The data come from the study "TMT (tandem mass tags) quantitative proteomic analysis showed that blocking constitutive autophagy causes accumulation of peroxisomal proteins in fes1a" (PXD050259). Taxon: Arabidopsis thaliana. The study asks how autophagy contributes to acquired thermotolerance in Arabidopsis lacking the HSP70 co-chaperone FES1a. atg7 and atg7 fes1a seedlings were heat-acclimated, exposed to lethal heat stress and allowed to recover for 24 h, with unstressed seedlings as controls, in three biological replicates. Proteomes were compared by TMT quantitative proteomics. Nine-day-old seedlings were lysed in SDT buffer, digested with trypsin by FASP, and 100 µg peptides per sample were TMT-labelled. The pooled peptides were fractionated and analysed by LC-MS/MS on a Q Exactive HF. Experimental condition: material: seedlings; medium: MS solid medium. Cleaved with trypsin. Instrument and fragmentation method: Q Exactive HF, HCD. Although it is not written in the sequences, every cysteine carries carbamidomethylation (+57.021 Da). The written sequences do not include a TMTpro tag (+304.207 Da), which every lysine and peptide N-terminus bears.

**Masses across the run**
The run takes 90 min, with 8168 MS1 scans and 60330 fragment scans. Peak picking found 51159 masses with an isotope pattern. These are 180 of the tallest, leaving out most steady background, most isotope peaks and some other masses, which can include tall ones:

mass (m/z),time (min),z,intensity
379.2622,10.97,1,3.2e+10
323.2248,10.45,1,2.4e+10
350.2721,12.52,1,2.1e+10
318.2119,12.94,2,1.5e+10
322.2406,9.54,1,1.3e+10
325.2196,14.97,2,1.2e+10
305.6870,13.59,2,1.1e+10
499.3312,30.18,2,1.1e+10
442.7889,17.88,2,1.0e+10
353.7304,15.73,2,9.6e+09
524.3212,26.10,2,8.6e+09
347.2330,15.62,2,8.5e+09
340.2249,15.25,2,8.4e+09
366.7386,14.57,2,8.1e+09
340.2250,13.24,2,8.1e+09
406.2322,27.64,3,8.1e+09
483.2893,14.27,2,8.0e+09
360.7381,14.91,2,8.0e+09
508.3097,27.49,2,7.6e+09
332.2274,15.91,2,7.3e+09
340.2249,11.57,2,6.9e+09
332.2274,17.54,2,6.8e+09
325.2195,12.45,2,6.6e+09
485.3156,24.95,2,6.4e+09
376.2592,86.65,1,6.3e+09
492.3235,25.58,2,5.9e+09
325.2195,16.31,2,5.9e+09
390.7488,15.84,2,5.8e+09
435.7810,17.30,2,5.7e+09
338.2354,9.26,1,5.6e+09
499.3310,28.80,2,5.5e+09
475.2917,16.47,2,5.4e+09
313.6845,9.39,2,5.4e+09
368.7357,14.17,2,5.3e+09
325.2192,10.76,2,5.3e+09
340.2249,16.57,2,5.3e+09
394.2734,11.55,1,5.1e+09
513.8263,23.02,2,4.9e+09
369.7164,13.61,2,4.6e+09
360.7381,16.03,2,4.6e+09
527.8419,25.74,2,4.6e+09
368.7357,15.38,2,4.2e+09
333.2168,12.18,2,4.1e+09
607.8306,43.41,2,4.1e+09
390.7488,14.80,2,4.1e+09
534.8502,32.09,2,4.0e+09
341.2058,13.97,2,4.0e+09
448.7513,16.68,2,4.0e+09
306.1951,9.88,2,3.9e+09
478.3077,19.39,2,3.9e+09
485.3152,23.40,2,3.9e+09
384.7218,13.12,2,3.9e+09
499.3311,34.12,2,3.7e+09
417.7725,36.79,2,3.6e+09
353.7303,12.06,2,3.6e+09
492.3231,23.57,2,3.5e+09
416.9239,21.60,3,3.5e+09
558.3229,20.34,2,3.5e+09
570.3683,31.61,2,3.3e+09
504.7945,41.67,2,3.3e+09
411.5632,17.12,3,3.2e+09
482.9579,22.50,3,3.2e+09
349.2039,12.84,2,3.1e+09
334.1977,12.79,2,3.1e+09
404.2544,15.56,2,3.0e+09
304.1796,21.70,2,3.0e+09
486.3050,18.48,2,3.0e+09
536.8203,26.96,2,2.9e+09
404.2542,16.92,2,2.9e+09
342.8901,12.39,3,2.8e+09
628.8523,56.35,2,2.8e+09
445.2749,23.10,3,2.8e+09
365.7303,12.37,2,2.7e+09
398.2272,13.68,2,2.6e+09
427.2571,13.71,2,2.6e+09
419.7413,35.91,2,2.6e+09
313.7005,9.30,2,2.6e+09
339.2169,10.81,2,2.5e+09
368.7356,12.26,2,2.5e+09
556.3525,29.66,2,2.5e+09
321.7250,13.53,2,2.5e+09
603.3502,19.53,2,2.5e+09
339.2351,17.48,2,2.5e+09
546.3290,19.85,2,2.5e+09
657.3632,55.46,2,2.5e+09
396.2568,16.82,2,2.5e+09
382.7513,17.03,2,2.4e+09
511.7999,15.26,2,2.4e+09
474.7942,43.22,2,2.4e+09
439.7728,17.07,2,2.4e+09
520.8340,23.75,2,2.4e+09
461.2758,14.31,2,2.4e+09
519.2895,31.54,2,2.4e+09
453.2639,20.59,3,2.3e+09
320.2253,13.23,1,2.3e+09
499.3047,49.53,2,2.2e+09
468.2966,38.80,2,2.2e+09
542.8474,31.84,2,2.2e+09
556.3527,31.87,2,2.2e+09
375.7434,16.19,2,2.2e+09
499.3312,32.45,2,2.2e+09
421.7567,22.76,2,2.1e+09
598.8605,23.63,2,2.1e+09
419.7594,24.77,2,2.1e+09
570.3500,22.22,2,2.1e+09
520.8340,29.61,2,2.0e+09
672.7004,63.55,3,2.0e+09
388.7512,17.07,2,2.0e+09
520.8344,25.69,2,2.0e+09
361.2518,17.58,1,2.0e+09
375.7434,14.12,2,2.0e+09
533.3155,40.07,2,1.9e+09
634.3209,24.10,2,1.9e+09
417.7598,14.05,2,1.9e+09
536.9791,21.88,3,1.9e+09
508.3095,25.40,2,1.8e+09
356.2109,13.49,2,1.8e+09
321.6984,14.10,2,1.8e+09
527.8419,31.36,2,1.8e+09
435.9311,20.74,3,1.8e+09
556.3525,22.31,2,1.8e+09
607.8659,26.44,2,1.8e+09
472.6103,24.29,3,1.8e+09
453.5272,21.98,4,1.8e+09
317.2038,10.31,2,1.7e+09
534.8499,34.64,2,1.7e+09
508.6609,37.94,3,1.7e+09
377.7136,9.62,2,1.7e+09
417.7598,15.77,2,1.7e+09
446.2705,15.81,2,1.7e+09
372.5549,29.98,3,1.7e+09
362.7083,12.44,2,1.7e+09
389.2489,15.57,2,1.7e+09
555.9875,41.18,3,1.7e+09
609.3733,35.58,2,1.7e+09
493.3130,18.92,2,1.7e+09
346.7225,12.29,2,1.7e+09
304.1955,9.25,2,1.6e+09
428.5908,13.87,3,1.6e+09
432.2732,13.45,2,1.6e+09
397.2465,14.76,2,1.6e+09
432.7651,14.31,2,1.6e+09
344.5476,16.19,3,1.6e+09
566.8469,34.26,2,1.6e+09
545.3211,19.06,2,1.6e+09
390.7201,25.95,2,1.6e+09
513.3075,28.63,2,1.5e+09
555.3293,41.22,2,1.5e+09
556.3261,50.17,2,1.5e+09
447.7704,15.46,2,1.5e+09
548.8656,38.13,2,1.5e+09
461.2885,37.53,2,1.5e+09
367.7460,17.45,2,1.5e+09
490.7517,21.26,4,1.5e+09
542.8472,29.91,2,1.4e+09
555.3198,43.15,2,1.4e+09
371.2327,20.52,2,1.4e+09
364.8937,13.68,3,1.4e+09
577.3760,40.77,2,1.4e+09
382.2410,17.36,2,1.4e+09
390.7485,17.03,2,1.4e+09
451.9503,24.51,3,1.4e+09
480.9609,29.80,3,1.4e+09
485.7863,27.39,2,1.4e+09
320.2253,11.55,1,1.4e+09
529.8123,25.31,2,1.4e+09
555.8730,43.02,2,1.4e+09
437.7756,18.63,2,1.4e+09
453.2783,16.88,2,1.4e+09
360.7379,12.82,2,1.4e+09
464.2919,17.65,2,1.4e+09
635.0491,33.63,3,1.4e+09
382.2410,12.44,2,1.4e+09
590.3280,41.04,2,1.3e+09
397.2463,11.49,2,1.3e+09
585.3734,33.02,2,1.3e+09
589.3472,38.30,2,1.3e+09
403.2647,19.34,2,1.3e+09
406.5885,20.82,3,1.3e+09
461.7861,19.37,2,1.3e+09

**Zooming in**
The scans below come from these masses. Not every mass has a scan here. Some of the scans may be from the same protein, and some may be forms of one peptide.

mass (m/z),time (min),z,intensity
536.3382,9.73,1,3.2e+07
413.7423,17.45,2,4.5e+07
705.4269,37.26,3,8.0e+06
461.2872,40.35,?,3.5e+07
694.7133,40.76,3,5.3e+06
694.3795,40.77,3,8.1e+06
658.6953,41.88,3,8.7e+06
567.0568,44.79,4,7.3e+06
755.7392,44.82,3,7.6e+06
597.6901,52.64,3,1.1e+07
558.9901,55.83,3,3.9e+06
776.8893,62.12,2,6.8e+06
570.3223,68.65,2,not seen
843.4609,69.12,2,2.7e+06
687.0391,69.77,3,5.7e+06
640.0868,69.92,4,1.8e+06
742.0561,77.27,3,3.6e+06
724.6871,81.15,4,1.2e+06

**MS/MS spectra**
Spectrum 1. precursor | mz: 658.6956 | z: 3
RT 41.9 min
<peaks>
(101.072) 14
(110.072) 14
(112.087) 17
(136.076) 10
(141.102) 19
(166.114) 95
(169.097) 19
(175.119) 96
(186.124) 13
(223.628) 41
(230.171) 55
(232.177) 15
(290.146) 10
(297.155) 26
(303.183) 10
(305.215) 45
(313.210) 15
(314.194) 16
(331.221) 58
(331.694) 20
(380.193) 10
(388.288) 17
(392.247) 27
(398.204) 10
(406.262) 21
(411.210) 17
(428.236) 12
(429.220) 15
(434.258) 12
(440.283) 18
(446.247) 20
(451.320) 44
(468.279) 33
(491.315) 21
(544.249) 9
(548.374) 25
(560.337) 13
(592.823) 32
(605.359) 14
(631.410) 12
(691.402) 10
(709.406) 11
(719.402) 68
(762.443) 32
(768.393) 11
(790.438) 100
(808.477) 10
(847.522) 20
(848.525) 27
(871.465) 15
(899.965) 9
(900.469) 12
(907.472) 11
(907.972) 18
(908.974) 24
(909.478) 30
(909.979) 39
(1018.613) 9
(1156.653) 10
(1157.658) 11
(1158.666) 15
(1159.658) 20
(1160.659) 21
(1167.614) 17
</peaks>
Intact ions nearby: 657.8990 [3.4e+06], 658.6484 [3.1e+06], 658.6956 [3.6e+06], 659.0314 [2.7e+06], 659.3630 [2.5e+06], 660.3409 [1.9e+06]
Ion assignments:
175.119 y1 +R
331.221 y2 +R
166.114 y2²⁺
446.247 y3 +D
223.628 y3²⁺
592.823 y10²⁺
392.247 b1 +S
491.315 b2 +V
605.359 b3 +N
719.402 b5 +GG
790.438 b6 +A
313.210 y2-H2O
314.194 y2-NH3
428.236 y3-H2O
429.220 y3-NH3
544.249 y4-NH3
871.465 y7-NH3
1167.614 y10-NH3
691.402 a5
762.443 a6
141.102 internal AP-CO
169.097 internal AP
297.155 internal PAQ
398.204 internal PAQT
101.072 immonium Q
112.087 immonium R-NH3
305.215 cleaved tag
Shortlist: {"SVNGGAPAQTILDDRR": "near certain, 99%"}

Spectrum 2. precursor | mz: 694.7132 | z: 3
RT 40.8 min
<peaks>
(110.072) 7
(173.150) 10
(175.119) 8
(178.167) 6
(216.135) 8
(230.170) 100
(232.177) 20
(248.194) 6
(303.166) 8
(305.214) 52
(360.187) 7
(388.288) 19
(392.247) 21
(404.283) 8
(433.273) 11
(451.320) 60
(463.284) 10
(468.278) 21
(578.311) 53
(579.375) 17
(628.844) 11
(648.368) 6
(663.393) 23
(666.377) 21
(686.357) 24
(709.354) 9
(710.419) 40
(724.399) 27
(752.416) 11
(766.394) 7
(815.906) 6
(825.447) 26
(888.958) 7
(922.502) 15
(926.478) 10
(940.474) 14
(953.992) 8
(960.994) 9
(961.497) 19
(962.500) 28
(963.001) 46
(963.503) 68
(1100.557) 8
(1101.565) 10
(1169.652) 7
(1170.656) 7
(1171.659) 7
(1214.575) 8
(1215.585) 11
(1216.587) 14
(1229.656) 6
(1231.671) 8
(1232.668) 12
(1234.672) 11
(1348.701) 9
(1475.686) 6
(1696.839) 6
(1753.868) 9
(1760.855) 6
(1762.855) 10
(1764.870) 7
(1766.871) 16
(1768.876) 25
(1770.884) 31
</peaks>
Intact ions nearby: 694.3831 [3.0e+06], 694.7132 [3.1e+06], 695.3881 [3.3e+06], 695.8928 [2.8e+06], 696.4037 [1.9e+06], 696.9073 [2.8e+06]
Ion assignments:
451.320 y1 +K
579.375 y2 +Q
710.419 y3 +M
825.447 y4 +D
940.474 y5 +D
752.416 y7²⁺ +MK
392.247 b1 +S
463.284 b2 +A
578.311 b3 +D
709.354 b4 +M
628.844 b6²⁺ +KD
686.357 b7²⁺ +D
815.906 b9²⁺ +MQ
305.214 cleaved tag
Shortlist: {"SADMKDDMQK picked at isotope +1": "near certain, 99%"}

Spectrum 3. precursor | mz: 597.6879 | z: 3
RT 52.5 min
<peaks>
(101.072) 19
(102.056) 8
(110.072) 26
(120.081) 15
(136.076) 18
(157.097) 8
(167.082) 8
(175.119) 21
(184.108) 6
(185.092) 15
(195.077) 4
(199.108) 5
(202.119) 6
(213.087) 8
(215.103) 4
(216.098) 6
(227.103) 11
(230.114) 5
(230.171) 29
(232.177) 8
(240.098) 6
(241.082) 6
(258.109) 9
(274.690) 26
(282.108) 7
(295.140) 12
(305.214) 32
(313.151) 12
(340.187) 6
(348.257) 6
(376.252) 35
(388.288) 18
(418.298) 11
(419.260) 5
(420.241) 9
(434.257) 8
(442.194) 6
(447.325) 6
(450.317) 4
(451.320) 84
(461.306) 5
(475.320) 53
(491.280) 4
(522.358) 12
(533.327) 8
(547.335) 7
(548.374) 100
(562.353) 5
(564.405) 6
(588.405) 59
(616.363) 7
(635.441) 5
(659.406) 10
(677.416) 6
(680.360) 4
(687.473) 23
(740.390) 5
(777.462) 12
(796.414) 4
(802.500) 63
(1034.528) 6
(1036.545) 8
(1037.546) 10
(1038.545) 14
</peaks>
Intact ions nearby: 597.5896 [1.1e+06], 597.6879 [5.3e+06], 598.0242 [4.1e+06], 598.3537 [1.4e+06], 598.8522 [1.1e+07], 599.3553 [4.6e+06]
Ion assignments:
451.320 y1 +K
548.374 y2 +P
274.690 y2²⁺
677.416 y3 +E
376.252 b1 +A
475.320 b2 +V
588.405 b3 +L
687.473 b4 +V
802.500 b5 +D
659.406 y3-H2O
348.257 a1
447.325 a2
157.097 internal PS-CO
167.082 internal PS-H2O
185.092 internal PS
199.108 internal EP-CO
213.087 internal DP
215.103 internal VD
216.098 internal SQ
227.103 internal EP
230.114 internal QE-CO
240.098 internal QE-H2O
258.109 internal QE
295.140 internal PSQ-H2O
313.151 internal PSQ
442.194 internal PSQE
101.072 immonium Q
102.056 immonium E
305.214 cleaved tag
Shortlist: {"AVLVDPSQEPK": "near certain, 99%"}

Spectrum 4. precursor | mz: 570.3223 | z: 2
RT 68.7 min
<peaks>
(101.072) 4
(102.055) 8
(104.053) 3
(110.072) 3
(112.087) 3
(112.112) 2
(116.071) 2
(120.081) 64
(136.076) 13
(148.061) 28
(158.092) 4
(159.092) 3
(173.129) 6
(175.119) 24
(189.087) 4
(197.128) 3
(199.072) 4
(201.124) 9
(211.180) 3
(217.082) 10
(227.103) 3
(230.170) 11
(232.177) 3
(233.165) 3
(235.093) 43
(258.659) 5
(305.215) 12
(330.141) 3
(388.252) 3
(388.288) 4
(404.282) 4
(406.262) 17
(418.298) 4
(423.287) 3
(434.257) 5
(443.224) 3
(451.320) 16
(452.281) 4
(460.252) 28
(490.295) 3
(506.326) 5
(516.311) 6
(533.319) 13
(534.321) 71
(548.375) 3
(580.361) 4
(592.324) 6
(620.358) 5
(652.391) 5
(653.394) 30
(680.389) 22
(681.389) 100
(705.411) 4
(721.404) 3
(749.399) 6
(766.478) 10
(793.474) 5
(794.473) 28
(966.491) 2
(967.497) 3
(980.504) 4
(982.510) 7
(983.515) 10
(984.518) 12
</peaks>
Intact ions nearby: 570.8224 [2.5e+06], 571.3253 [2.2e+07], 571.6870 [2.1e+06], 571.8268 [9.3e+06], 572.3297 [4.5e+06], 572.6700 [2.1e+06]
Ion assignments:
175.119 y1 +R
460.252 y4 +LGD
452.281 b1 +F
680.389 b3 +LD
793.474 b4 +L
158.092 y1-NH3
330.141 y3-NH3
443.224 y4-NH3
652.391 a3
112.087 immonium R-NH3
120.081 immonium F
305.215 cleaved tag
Shortlist: {"FLDLGDR": "very likely, 85%"}

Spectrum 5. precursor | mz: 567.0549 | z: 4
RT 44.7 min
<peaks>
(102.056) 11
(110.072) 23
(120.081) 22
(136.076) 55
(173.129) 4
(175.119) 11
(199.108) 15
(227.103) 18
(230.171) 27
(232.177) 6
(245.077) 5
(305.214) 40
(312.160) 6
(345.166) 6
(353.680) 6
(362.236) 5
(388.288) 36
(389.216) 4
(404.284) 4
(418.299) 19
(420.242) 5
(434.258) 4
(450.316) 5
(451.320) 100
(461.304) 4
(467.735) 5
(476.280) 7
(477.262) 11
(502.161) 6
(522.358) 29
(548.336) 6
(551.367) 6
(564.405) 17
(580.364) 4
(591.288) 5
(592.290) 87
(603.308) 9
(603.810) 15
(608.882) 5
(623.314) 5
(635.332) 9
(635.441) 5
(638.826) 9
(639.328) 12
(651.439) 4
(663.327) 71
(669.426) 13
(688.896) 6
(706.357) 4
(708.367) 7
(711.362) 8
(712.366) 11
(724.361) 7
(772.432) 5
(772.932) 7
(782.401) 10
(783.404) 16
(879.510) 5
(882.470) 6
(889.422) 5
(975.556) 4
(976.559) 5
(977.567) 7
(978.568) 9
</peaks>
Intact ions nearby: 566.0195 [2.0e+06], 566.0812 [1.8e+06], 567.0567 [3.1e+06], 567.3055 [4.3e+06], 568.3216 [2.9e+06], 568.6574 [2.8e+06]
Ion assignments:
451.320 y1 +K
522.358 y2 +A
669.426 y3 +F
551.367 y4²⁺ +K
608.882 y5²⁺ +D
688.896 y6²⁺ +C
635.332 y11³⁺
362.236 b1 +G
477.262 b2 +D
592.290 b3 +D
663.327 b4 +A
889.422 b6 +PE
199.108 internal PE-CO
227.103 internal PE
502.161 internal PECD
548.336 internal DK
708.367 internal CDK
102.056 immonium E
120.081 immonium F
305.214 cleaved tag
Shortlist: {"GDDAPECDKFAK": "near certain, 99%"}

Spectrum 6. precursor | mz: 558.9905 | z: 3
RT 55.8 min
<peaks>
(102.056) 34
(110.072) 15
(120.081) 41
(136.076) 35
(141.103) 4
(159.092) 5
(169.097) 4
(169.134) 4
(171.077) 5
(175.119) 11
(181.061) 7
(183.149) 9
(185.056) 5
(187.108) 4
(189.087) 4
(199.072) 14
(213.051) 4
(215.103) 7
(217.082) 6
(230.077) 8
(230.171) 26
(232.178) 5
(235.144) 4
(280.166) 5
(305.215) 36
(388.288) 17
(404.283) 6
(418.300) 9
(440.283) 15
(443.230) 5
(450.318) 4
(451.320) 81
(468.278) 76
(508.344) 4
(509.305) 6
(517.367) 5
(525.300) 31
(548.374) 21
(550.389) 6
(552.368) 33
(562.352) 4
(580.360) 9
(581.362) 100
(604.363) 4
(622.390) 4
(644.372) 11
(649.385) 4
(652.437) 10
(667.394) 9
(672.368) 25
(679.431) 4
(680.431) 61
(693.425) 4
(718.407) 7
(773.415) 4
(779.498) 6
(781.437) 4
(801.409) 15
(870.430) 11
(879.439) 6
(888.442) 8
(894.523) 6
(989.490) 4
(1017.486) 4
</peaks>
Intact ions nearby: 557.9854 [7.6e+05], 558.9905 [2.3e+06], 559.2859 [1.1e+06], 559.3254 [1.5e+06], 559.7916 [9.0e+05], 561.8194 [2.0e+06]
Ion assignments:
451.320 y1 +K
552.368 y2 +T
667.394 y3 +D
781.437 y4 +N
468.278 b1 +Y
581.362 b2 +L
680.431 b3 +V
779.498 b4 +V
894.523 b5 +D
649.385 y3-H2O
879.439 y5-NH3
440.283 a1
652.437 a3
187.108 internal VD-CO
189.087 internal DT-CO
199.072 internal DT-H2O
215.103 internal VD
217.082 internal DT
230.077 internal DN
136.076 immonium Y
305.215 cleaved tag
Shortlist: {"YLVVDNDTK": "near certain, 99%"}

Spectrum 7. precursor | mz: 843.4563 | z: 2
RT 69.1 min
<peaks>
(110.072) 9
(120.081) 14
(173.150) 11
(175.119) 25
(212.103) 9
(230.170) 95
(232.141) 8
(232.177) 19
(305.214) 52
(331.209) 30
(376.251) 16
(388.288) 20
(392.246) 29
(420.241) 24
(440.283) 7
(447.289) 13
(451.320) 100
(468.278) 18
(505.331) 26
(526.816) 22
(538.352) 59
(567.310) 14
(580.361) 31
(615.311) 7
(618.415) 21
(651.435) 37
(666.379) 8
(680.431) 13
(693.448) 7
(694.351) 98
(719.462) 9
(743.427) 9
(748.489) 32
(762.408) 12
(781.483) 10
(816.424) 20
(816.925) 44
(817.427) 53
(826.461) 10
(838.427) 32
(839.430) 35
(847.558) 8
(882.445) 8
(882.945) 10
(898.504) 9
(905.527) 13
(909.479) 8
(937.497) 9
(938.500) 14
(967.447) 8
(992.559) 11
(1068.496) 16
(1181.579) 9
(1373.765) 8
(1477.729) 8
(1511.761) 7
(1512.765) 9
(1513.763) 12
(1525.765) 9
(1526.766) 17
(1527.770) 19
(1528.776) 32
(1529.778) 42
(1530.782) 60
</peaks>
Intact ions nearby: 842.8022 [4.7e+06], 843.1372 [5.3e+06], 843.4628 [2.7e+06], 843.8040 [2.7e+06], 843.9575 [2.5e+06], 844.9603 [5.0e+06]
Ion assignments:
175.119 y1 +R
232.141 y2 +G
331.209 y3 +V
694.351 y6 +SFE
967.447 y9 +SAD
1068.496 y10 +T
1181.579 y11 +I
392.246 b1 +S
505.331 b2 +L
618.415 b3 +I
719.462 b4 +T
992.559 b7 +SAD
120.081 immonium F
305.214 cleaved tag
Shortlist: {"SLITSADSFEVGR": "near certain, 99%"}

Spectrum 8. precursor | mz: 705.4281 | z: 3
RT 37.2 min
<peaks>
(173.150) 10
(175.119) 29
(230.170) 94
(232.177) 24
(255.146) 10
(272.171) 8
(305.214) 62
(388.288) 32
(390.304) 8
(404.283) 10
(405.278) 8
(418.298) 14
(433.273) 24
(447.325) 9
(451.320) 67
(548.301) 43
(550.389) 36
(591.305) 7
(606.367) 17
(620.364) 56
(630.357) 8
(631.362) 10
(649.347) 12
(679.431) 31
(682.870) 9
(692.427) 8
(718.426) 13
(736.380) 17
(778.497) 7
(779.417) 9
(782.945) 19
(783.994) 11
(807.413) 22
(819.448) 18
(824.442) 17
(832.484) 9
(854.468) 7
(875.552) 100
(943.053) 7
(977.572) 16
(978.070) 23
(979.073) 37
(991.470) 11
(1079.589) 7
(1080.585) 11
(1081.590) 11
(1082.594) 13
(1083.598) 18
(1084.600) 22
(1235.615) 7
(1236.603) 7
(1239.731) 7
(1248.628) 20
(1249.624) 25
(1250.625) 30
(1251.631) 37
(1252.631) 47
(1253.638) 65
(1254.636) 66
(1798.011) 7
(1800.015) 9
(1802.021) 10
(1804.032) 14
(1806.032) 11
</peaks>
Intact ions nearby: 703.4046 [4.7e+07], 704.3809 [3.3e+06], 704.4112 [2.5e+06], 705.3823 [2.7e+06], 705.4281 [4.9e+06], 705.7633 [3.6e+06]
Ion assignments:
451.320 y1 +K
550.389 y2 +V
679.431 y3 +E
778.497 y4 +V
875.552 y5 +P
783.994 y9²⁺
433.273 b1 +Q
548.301 b2 +D
649.347 b3 +T
736.380 b4 +S
807.413 b5 +A
620.364 b6²⁺ +K
718.426 b8²⁺ +PV
782.945 b9²⁺ +E
832.484 b10²⁺ +V
405.278 a1
779.417 a5
692.427 internal TSAK
305.214 cleaved tag
Shortlist: {"QDTSAKPVEVK": "near certain, 99%"}

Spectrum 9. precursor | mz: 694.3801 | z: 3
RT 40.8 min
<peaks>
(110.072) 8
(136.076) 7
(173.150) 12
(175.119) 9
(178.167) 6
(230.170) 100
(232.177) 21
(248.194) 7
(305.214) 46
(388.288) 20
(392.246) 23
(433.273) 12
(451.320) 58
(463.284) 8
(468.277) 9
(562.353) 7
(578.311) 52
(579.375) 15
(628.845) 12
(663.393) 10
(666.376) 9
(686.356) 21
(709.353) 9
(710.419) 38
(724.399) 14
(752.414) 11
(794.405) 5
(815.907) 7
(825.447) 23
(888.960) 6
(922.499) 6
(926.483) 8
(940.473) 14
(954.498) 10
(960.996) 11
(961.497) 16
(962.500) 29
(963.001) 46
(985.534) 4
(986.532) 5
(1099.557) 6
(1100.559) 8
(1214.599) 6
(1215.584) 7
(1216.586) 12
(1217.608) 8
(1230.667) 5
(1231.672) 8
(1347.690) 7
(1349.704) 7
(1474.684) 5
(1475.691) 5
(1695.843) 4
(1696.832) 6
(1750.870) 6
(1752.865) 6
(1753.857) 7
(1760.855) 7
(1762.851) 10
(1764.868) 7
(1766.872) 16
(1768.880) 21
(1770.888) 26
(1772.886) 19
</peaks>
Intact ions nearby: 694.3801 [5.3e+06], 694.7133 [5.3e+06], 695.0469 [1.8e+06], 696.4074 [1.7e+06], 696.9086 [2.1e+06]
Ion assignments:
451.320 y1 +K
579.375 y2 +Q
710.419 y3 +M
825.447 y4 +D
940.473 y5 +D
752.414 y7²⁺ +MK
392.246 b1 +S
463.284 b2 +A
578.311 b3 +D
709.353 b4 +M
628.845 b6²⁺ +KD
686.356 b7²⁺ +D
815.907 b9²⁺ +MQ
562.353 y2-NH3
794.405 internal DMKD
305.214 cleaved tag
Shortlist: {"SADMKDDMQK": "near certain, 99%"}

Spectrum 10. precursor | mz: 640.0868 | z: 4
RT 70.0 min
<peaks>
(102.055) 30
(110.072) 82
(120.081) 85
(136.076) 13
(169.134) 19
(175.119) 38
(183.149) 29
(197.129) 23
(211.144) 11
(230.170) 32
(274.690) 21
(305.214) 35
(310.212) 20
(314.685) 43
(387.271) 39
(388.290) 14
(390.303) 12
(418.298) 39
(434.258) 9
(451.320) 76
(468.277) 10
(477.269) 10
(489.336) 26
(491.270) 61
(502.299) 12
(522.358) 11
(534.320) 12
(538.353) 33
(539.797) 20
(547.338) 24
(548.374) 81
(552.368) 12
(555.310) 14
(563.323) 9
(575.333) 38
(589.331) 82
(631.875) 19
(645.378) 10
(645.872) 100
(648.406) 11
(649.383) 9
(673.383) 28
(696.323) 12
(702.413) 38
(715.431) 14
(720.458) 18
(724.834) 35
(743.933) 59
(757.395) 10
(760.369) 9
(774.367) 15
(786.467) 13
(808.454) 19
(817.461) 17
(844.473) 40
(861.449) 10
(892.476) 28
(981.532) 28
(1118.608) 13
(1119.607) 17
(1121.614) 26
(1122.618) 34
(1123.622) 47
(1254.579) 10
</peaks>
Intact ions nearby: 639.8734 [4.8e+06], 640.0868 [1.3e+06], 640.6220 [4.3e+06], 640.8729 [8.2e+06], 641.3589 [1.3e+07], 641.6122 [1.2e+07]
Ion assignments:
451.320 y1 +K
538.353 y2 +S
534.320 b3 +TAG
1254.579 b9
696.323 b10²⁺ +H
724.834 b11²⁺ +G
774.367 b12²⁺ +V
649.383 y3-NH3
110.072 immonium H
120.081 immonium F
305.214 cleaved tag
Shortlist: {"TAGIDDDDFHGVPVFQSK picked at isotope +1": "very likely, 90%"}

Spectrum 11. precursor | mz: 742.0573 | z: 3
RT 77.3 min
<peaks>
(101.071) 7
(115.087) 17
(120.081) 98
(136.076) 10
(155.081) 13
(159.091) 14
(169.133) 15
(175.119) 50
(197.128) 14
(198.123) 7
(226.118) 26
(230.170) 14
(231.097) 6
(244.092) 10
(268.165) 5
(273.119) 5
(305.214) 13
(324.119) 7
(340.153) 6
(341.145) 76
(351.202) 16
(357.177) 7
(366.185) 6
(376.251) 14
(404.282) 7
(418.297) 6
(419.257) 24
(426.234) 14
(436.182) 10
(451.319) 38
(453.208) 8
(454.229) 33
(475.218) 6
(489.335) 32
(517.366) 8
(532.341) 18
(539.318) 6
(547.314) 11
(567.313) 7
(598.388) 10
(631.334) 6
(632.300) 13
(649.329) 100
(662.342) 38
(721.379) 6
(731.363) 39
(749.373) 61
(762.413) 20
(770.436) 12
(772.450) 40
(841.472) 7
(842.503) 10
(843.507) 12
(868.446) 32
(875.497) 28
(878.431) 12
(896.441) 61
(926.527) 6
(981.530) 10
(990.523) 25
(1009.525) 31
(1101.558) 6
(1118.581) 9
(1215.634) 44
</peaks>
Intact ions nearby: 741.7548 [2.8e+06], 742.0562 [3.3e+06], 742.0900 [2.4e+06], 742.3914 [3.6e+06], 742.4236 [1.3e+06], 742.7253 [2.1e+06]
Ion assignments:
175.119 y1 +R
453.208 y3 +YD
649.329 y5 +PV
762.413 y6 +I
875.497 y7 +L
990.523 y8 +D
1118.581 y9 +Q
1215.634 y10 +P
419.257 b1 +N
547.314 b2 +Q
662.342 b3 +D
749.373 b4 +S
896.441 b5 +F
1009.525 b6 +L
273.119 y2-NH3
436.182 y3-NH3
632.300 y5-NH3
1101.558 y9-NH3
731.363 b4-H2O
878.431 b5-H2O
721.379 a4
868.446 a5
981.530 a6
169.133 internal PV-CO
197.128 internal PV
198.123 internal PQ-CO
226.118 internal PQ
244.092 internal QD
341.145 internal PQD
357.177 internal QDL
454.229 internal LPQD
475.218 internal PVYD
567.313 internal PQDLI
101.071 immonium Q
120.081 immonium F
136.076 immonium Y
305.214 cleaved tag
Shortlist: {"NQDSFLPQDLIPVYDR": "near certain, 99%"}

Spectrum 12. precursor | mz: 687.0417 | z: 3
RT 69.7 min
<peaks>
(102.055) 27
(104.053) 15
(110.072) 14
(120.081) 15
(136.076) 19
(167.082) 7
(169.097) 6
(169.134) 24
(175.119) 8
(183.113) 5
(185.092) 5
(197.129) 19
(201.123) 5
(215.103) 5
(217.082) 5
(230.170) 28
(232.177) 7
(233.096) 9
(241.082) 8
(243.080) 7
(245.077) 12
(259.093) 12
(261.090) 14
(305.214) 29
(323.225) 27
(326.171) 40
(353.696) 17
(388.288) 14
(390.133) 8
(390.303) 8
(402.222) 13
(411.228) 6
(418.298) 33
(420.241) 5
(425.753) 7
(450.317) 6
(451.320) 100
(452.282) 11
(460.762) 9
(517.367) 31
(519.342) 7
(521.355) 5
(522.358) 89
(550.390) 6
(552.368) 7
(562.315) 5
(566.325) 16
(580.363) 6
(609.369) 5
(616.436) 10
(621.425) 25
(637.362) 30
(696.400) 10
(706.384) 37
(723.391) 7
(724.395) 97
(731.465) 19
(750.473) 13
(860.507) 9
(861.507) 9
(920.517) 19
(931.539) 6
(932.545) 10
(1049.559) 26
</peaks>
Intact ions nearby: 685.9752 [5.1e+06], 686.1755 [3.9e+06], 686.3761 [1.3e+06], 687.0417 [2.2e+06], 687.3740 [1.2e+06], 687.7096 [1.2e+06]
Ion assignments:
451.320 y1 +K
522.358 y2 +A
621.425 y3 +V
750.473 y4 +E
452.282 b1 +F
566.325 b2 +N
637.362 b3 +A
724.395 b4 +S
920.517 b6 +PV
1049.559 b7 +E
861.507 y5-H2O
706.384 b4-H2O
609.369 a3
696.400 a4
167.082 internal SP-H2O
169.134 internal PV-CO
185.092 internal SP
197.129 internal PV
233.096 internal EM-CO
241.082 internal EE-H2O
243.080 internal EM-H2O
259.093 internal EE
261.090 internal EM
326.171 internal PVE
390.133 internal EME
102.055 immonium E
104.053 immonium M
120.081 immonium F
305.214 cleaved tag
Shortlist: {"FNASPVEMEEVAK": "near certain, 99%"}

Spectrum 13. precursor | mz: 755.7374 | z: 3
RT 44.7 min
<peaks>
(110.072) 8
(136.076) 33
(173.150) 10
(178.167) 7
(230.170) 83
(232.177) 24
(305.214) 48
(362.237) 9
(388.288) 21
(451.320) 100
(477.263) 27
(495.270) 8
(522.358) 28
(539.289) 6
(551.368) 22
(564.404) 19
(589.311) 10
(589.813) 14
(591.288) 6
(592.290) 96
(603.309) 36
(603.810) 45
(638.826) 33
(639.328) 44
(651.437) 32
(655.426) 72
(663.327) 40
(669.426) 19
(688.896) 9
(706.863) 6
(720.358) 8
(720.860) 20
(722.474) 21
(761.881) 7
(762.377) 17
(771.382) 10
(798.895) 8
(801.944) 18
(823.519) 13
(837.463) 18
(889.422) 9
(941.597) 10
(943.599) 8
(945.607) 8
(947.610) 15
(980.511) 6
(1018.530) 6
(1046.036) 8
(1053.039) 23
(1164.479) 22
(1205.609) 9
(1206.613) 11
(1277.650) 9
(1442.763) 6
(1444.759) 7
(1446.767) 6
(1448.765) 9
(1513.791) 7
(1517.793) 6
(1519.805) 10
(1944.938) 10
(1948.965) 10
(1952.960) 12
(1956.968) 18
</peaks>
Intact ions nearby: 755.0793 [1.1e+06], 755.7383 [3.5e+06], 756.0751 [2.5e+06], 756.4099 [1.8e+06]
Same neutral mass as scan 5, in a different charge state and at about the same time. The peaks in common include scan 5's b3, b4, b6, y1, y2, y3, y4²⁺ and y6²⁺.
Ion assignments:
451.320 y1 +K
522.358 y2 +A
669.426 y3 +F
551.368 y4²⁺ +K
688.896 y6²⁺ +CD
801.944 y8²⁺ +PE
837.463 y9²⁺ +A
362.237 b1 +G
477.263 b2 +D
592.290 b3 +D
663.327 b4 +A
889.422 b6 +PE
1164.479 b8 +CD
798.895 b9²⁺ +K
305.214 cleaved tag
Shortlist: {"GDDAPECDKFAK": "near certain, 99%"}
Probable second peptide in the scan: RGEVENSEAYTASLK (3+), giving y2 564.404, y3 651.437, y4 722.474, y5 823.519, b8 1205.609

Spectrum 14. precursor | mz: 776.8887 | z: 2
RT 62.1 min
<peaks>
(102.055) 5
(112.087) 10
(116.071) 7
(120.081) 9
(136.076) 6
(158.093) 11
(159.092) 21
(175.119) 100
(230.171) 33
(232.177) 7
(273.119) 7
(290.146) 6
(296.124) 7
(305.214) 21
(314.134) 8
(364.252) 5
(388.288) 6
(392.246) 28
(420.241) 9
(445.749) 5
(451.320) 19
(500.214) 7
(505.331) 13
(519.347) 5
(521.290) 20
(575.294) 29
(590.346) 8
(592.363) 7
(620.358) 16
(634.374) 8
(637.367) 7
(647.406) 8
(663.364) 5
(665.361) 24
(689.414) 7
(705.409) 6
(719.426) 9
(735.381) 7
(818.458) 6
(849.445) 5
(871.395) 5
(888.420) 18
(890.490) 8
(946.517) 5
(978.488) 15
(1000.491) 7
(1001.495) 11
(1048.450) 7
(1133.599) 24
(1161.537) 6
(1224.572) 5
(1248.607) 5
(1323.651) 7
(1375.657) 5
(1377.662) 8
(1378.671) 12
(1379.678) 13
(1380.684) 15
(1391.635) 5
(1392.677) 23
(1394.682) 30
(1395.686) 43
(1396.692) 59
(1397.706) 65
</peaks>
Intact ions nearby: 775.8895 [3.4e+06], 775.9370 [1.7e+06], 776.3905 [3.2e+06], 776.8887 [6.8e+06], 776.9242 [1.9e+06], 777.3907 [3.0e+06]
Ion assignments:
175.119 y1 +R
290.146 y2 +D
575.294 y4 +WV
888.420 y7 +PSE
1048.450 y8 +C
1161.537 y9 +L
392.246 b1 +S
505.331 b2 +L
665.361 b3 +C
849.445 b5 +PS
978.488 b6 +E
1378.671 b9 +WVD
158.093 y1-NH3
273.119 y2-NH3
871.395 y7-NH3
364.252 a1
637.367 a3
296.124 internal PSE-H2O
314.134 internal PSE
500.214 internal PSEW
102.055 immonium E
112.087 immonium R-NH3
159.092 immonium W
305.214 cleaved tag
1379.678 b9+i
1380.684 b9+2i
Shortlist: {"SLCPSEWVDR": "near certain, 99%"}

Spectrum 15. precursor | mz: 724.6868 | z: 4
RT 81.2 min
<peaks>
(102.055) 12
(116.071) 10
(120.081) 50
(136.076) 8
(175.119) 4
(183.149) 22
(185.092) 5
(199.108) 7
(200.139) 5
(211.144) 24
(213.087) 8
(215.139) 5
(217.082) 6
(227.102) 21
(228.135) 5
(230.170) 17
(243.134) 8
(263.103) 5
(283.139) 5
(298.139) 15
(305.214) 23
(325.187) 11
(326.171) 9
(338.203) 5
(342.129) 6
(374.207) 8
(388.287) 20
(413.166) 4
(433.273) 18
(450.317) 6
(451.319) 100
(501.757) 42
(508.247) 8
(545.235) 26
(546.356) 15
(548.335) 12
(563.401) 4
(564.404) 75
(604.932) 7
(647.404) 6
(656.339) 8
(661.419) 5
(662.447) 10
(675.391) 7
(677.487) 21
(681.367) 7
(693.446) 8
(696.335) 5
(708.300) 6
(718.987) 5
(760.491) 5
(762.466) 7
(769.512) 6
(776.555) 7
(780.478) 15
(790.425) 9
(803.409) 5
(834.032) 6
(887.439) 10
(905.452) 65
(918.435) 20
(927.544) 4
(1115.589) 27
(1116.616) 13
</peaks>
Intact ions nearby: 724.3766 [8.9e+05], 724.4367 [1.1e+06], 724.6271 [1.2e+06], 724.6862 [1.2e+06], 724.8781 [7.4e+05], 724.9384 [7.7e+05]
Ion assignments:
451.319 y1 +K
564.404 y2 +L
677.487 y3 +I
776.555 y4 +V
604.932 y5²⁺ +K
662.447 y6²⁺ +D
718.987 y7²⁺ +L
769.512 y8²⁺ +T
834.032 y9²⁺ +E
433.273 b1 +Q
546.356 b2 +L
790.425 b4 +ED
905.452 b5 +D
1115.589 b7 +PL
887.439 b5-H2O
647.404 a3
183.149 internal PL-CO
185.092 internal DP-CO
211.144 internal PL
213.087 internal DP
215.139 internal TL
243.134 internal LE
326.171 internal DPL
548.335 internal DK
661.419 internal LDK
760.491 internal LDKV
762.466 internal TLDK
102.055 immonium E
305.214 cleaved tag
Shortlist: {"QLEDDPLLETLDKVILK picked at isotope +1": "near certain, 99%"}

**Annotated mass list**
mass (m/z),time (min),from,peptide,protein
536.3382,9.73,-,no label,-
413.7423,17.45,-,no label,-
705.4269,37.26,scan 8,QDTSAKPVEVK,COX6B-1
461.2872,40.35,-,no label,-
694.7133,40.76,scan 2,SADMKDDMQK picked at isotope +1,Dynein light chain (Q84VW0)
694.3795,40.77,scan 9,SADMKDDMQK,Dynein light chain (Q84VW0)
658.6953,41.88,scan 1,SVNGGAPAQTILDDRR,Dynein light chain (Q84VW0)
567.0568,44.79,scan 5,GDDAPECDKFAK,COX6B-1
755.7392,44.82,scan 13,GDDAPECDKFAK,COX6B-1
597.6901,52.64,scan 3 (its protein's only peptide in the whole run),AVLVDPSQEPK,NUDT1 (rests on one peptide)
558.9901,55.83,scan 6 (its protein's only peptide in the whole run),YLVVDNDTK,CCZ1A (rests on one peptide)
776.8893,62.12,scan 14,SLCPSEWVDR,COX6B-1
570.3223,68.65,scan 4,FLDLGDR,Protein kinase domain-containing protein (A0A178UAA2)
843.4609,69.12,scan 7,SLITSADSFEVGR,Protein kinase domain-containing protein (A0A178UAA2)
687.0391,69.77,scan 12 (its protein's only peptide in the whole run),FNASPVEMEEVAK,At4g34412 (Q6NMZ4) (rests on one peptide)
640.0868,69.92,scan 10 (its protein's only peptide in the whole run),TAGIDDDDFHGVPVFQSK picked at isotope +1,TIC22L (rests on one peptide)
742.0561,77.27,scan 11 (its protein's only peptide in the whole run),NQDSFLPQDLIPVYDR,PMAT1 (rests on one peptide)
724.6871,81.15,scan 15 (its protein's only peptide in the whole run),QLEDDPLLETLDKVILK picked at isotope +1,SRRP1 (rests on one peptide)

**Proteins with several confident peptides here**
- Scans 1, 2 and 9: 2 peptides of Dynein light chain (DL4005W, Q84VW0). These scans cover residues 9-24 and 44-53 of its 123 residues.
- Scans 4 and 7: 2 peptides of Protein kinase domain-containing protein (AXX17_At5g16450, A0A178UAA2). These scans cover residues 52-64 and 429-435 of its 468 residues.
- Scans 5, 8, 13 and 14: 3 peptides of Cytochrome c oxidase subunit 6b-1 (COX6B-1, Q9S7L9). These scans cover residues 24-34, 152-163 and 167-176 of its 191 residues.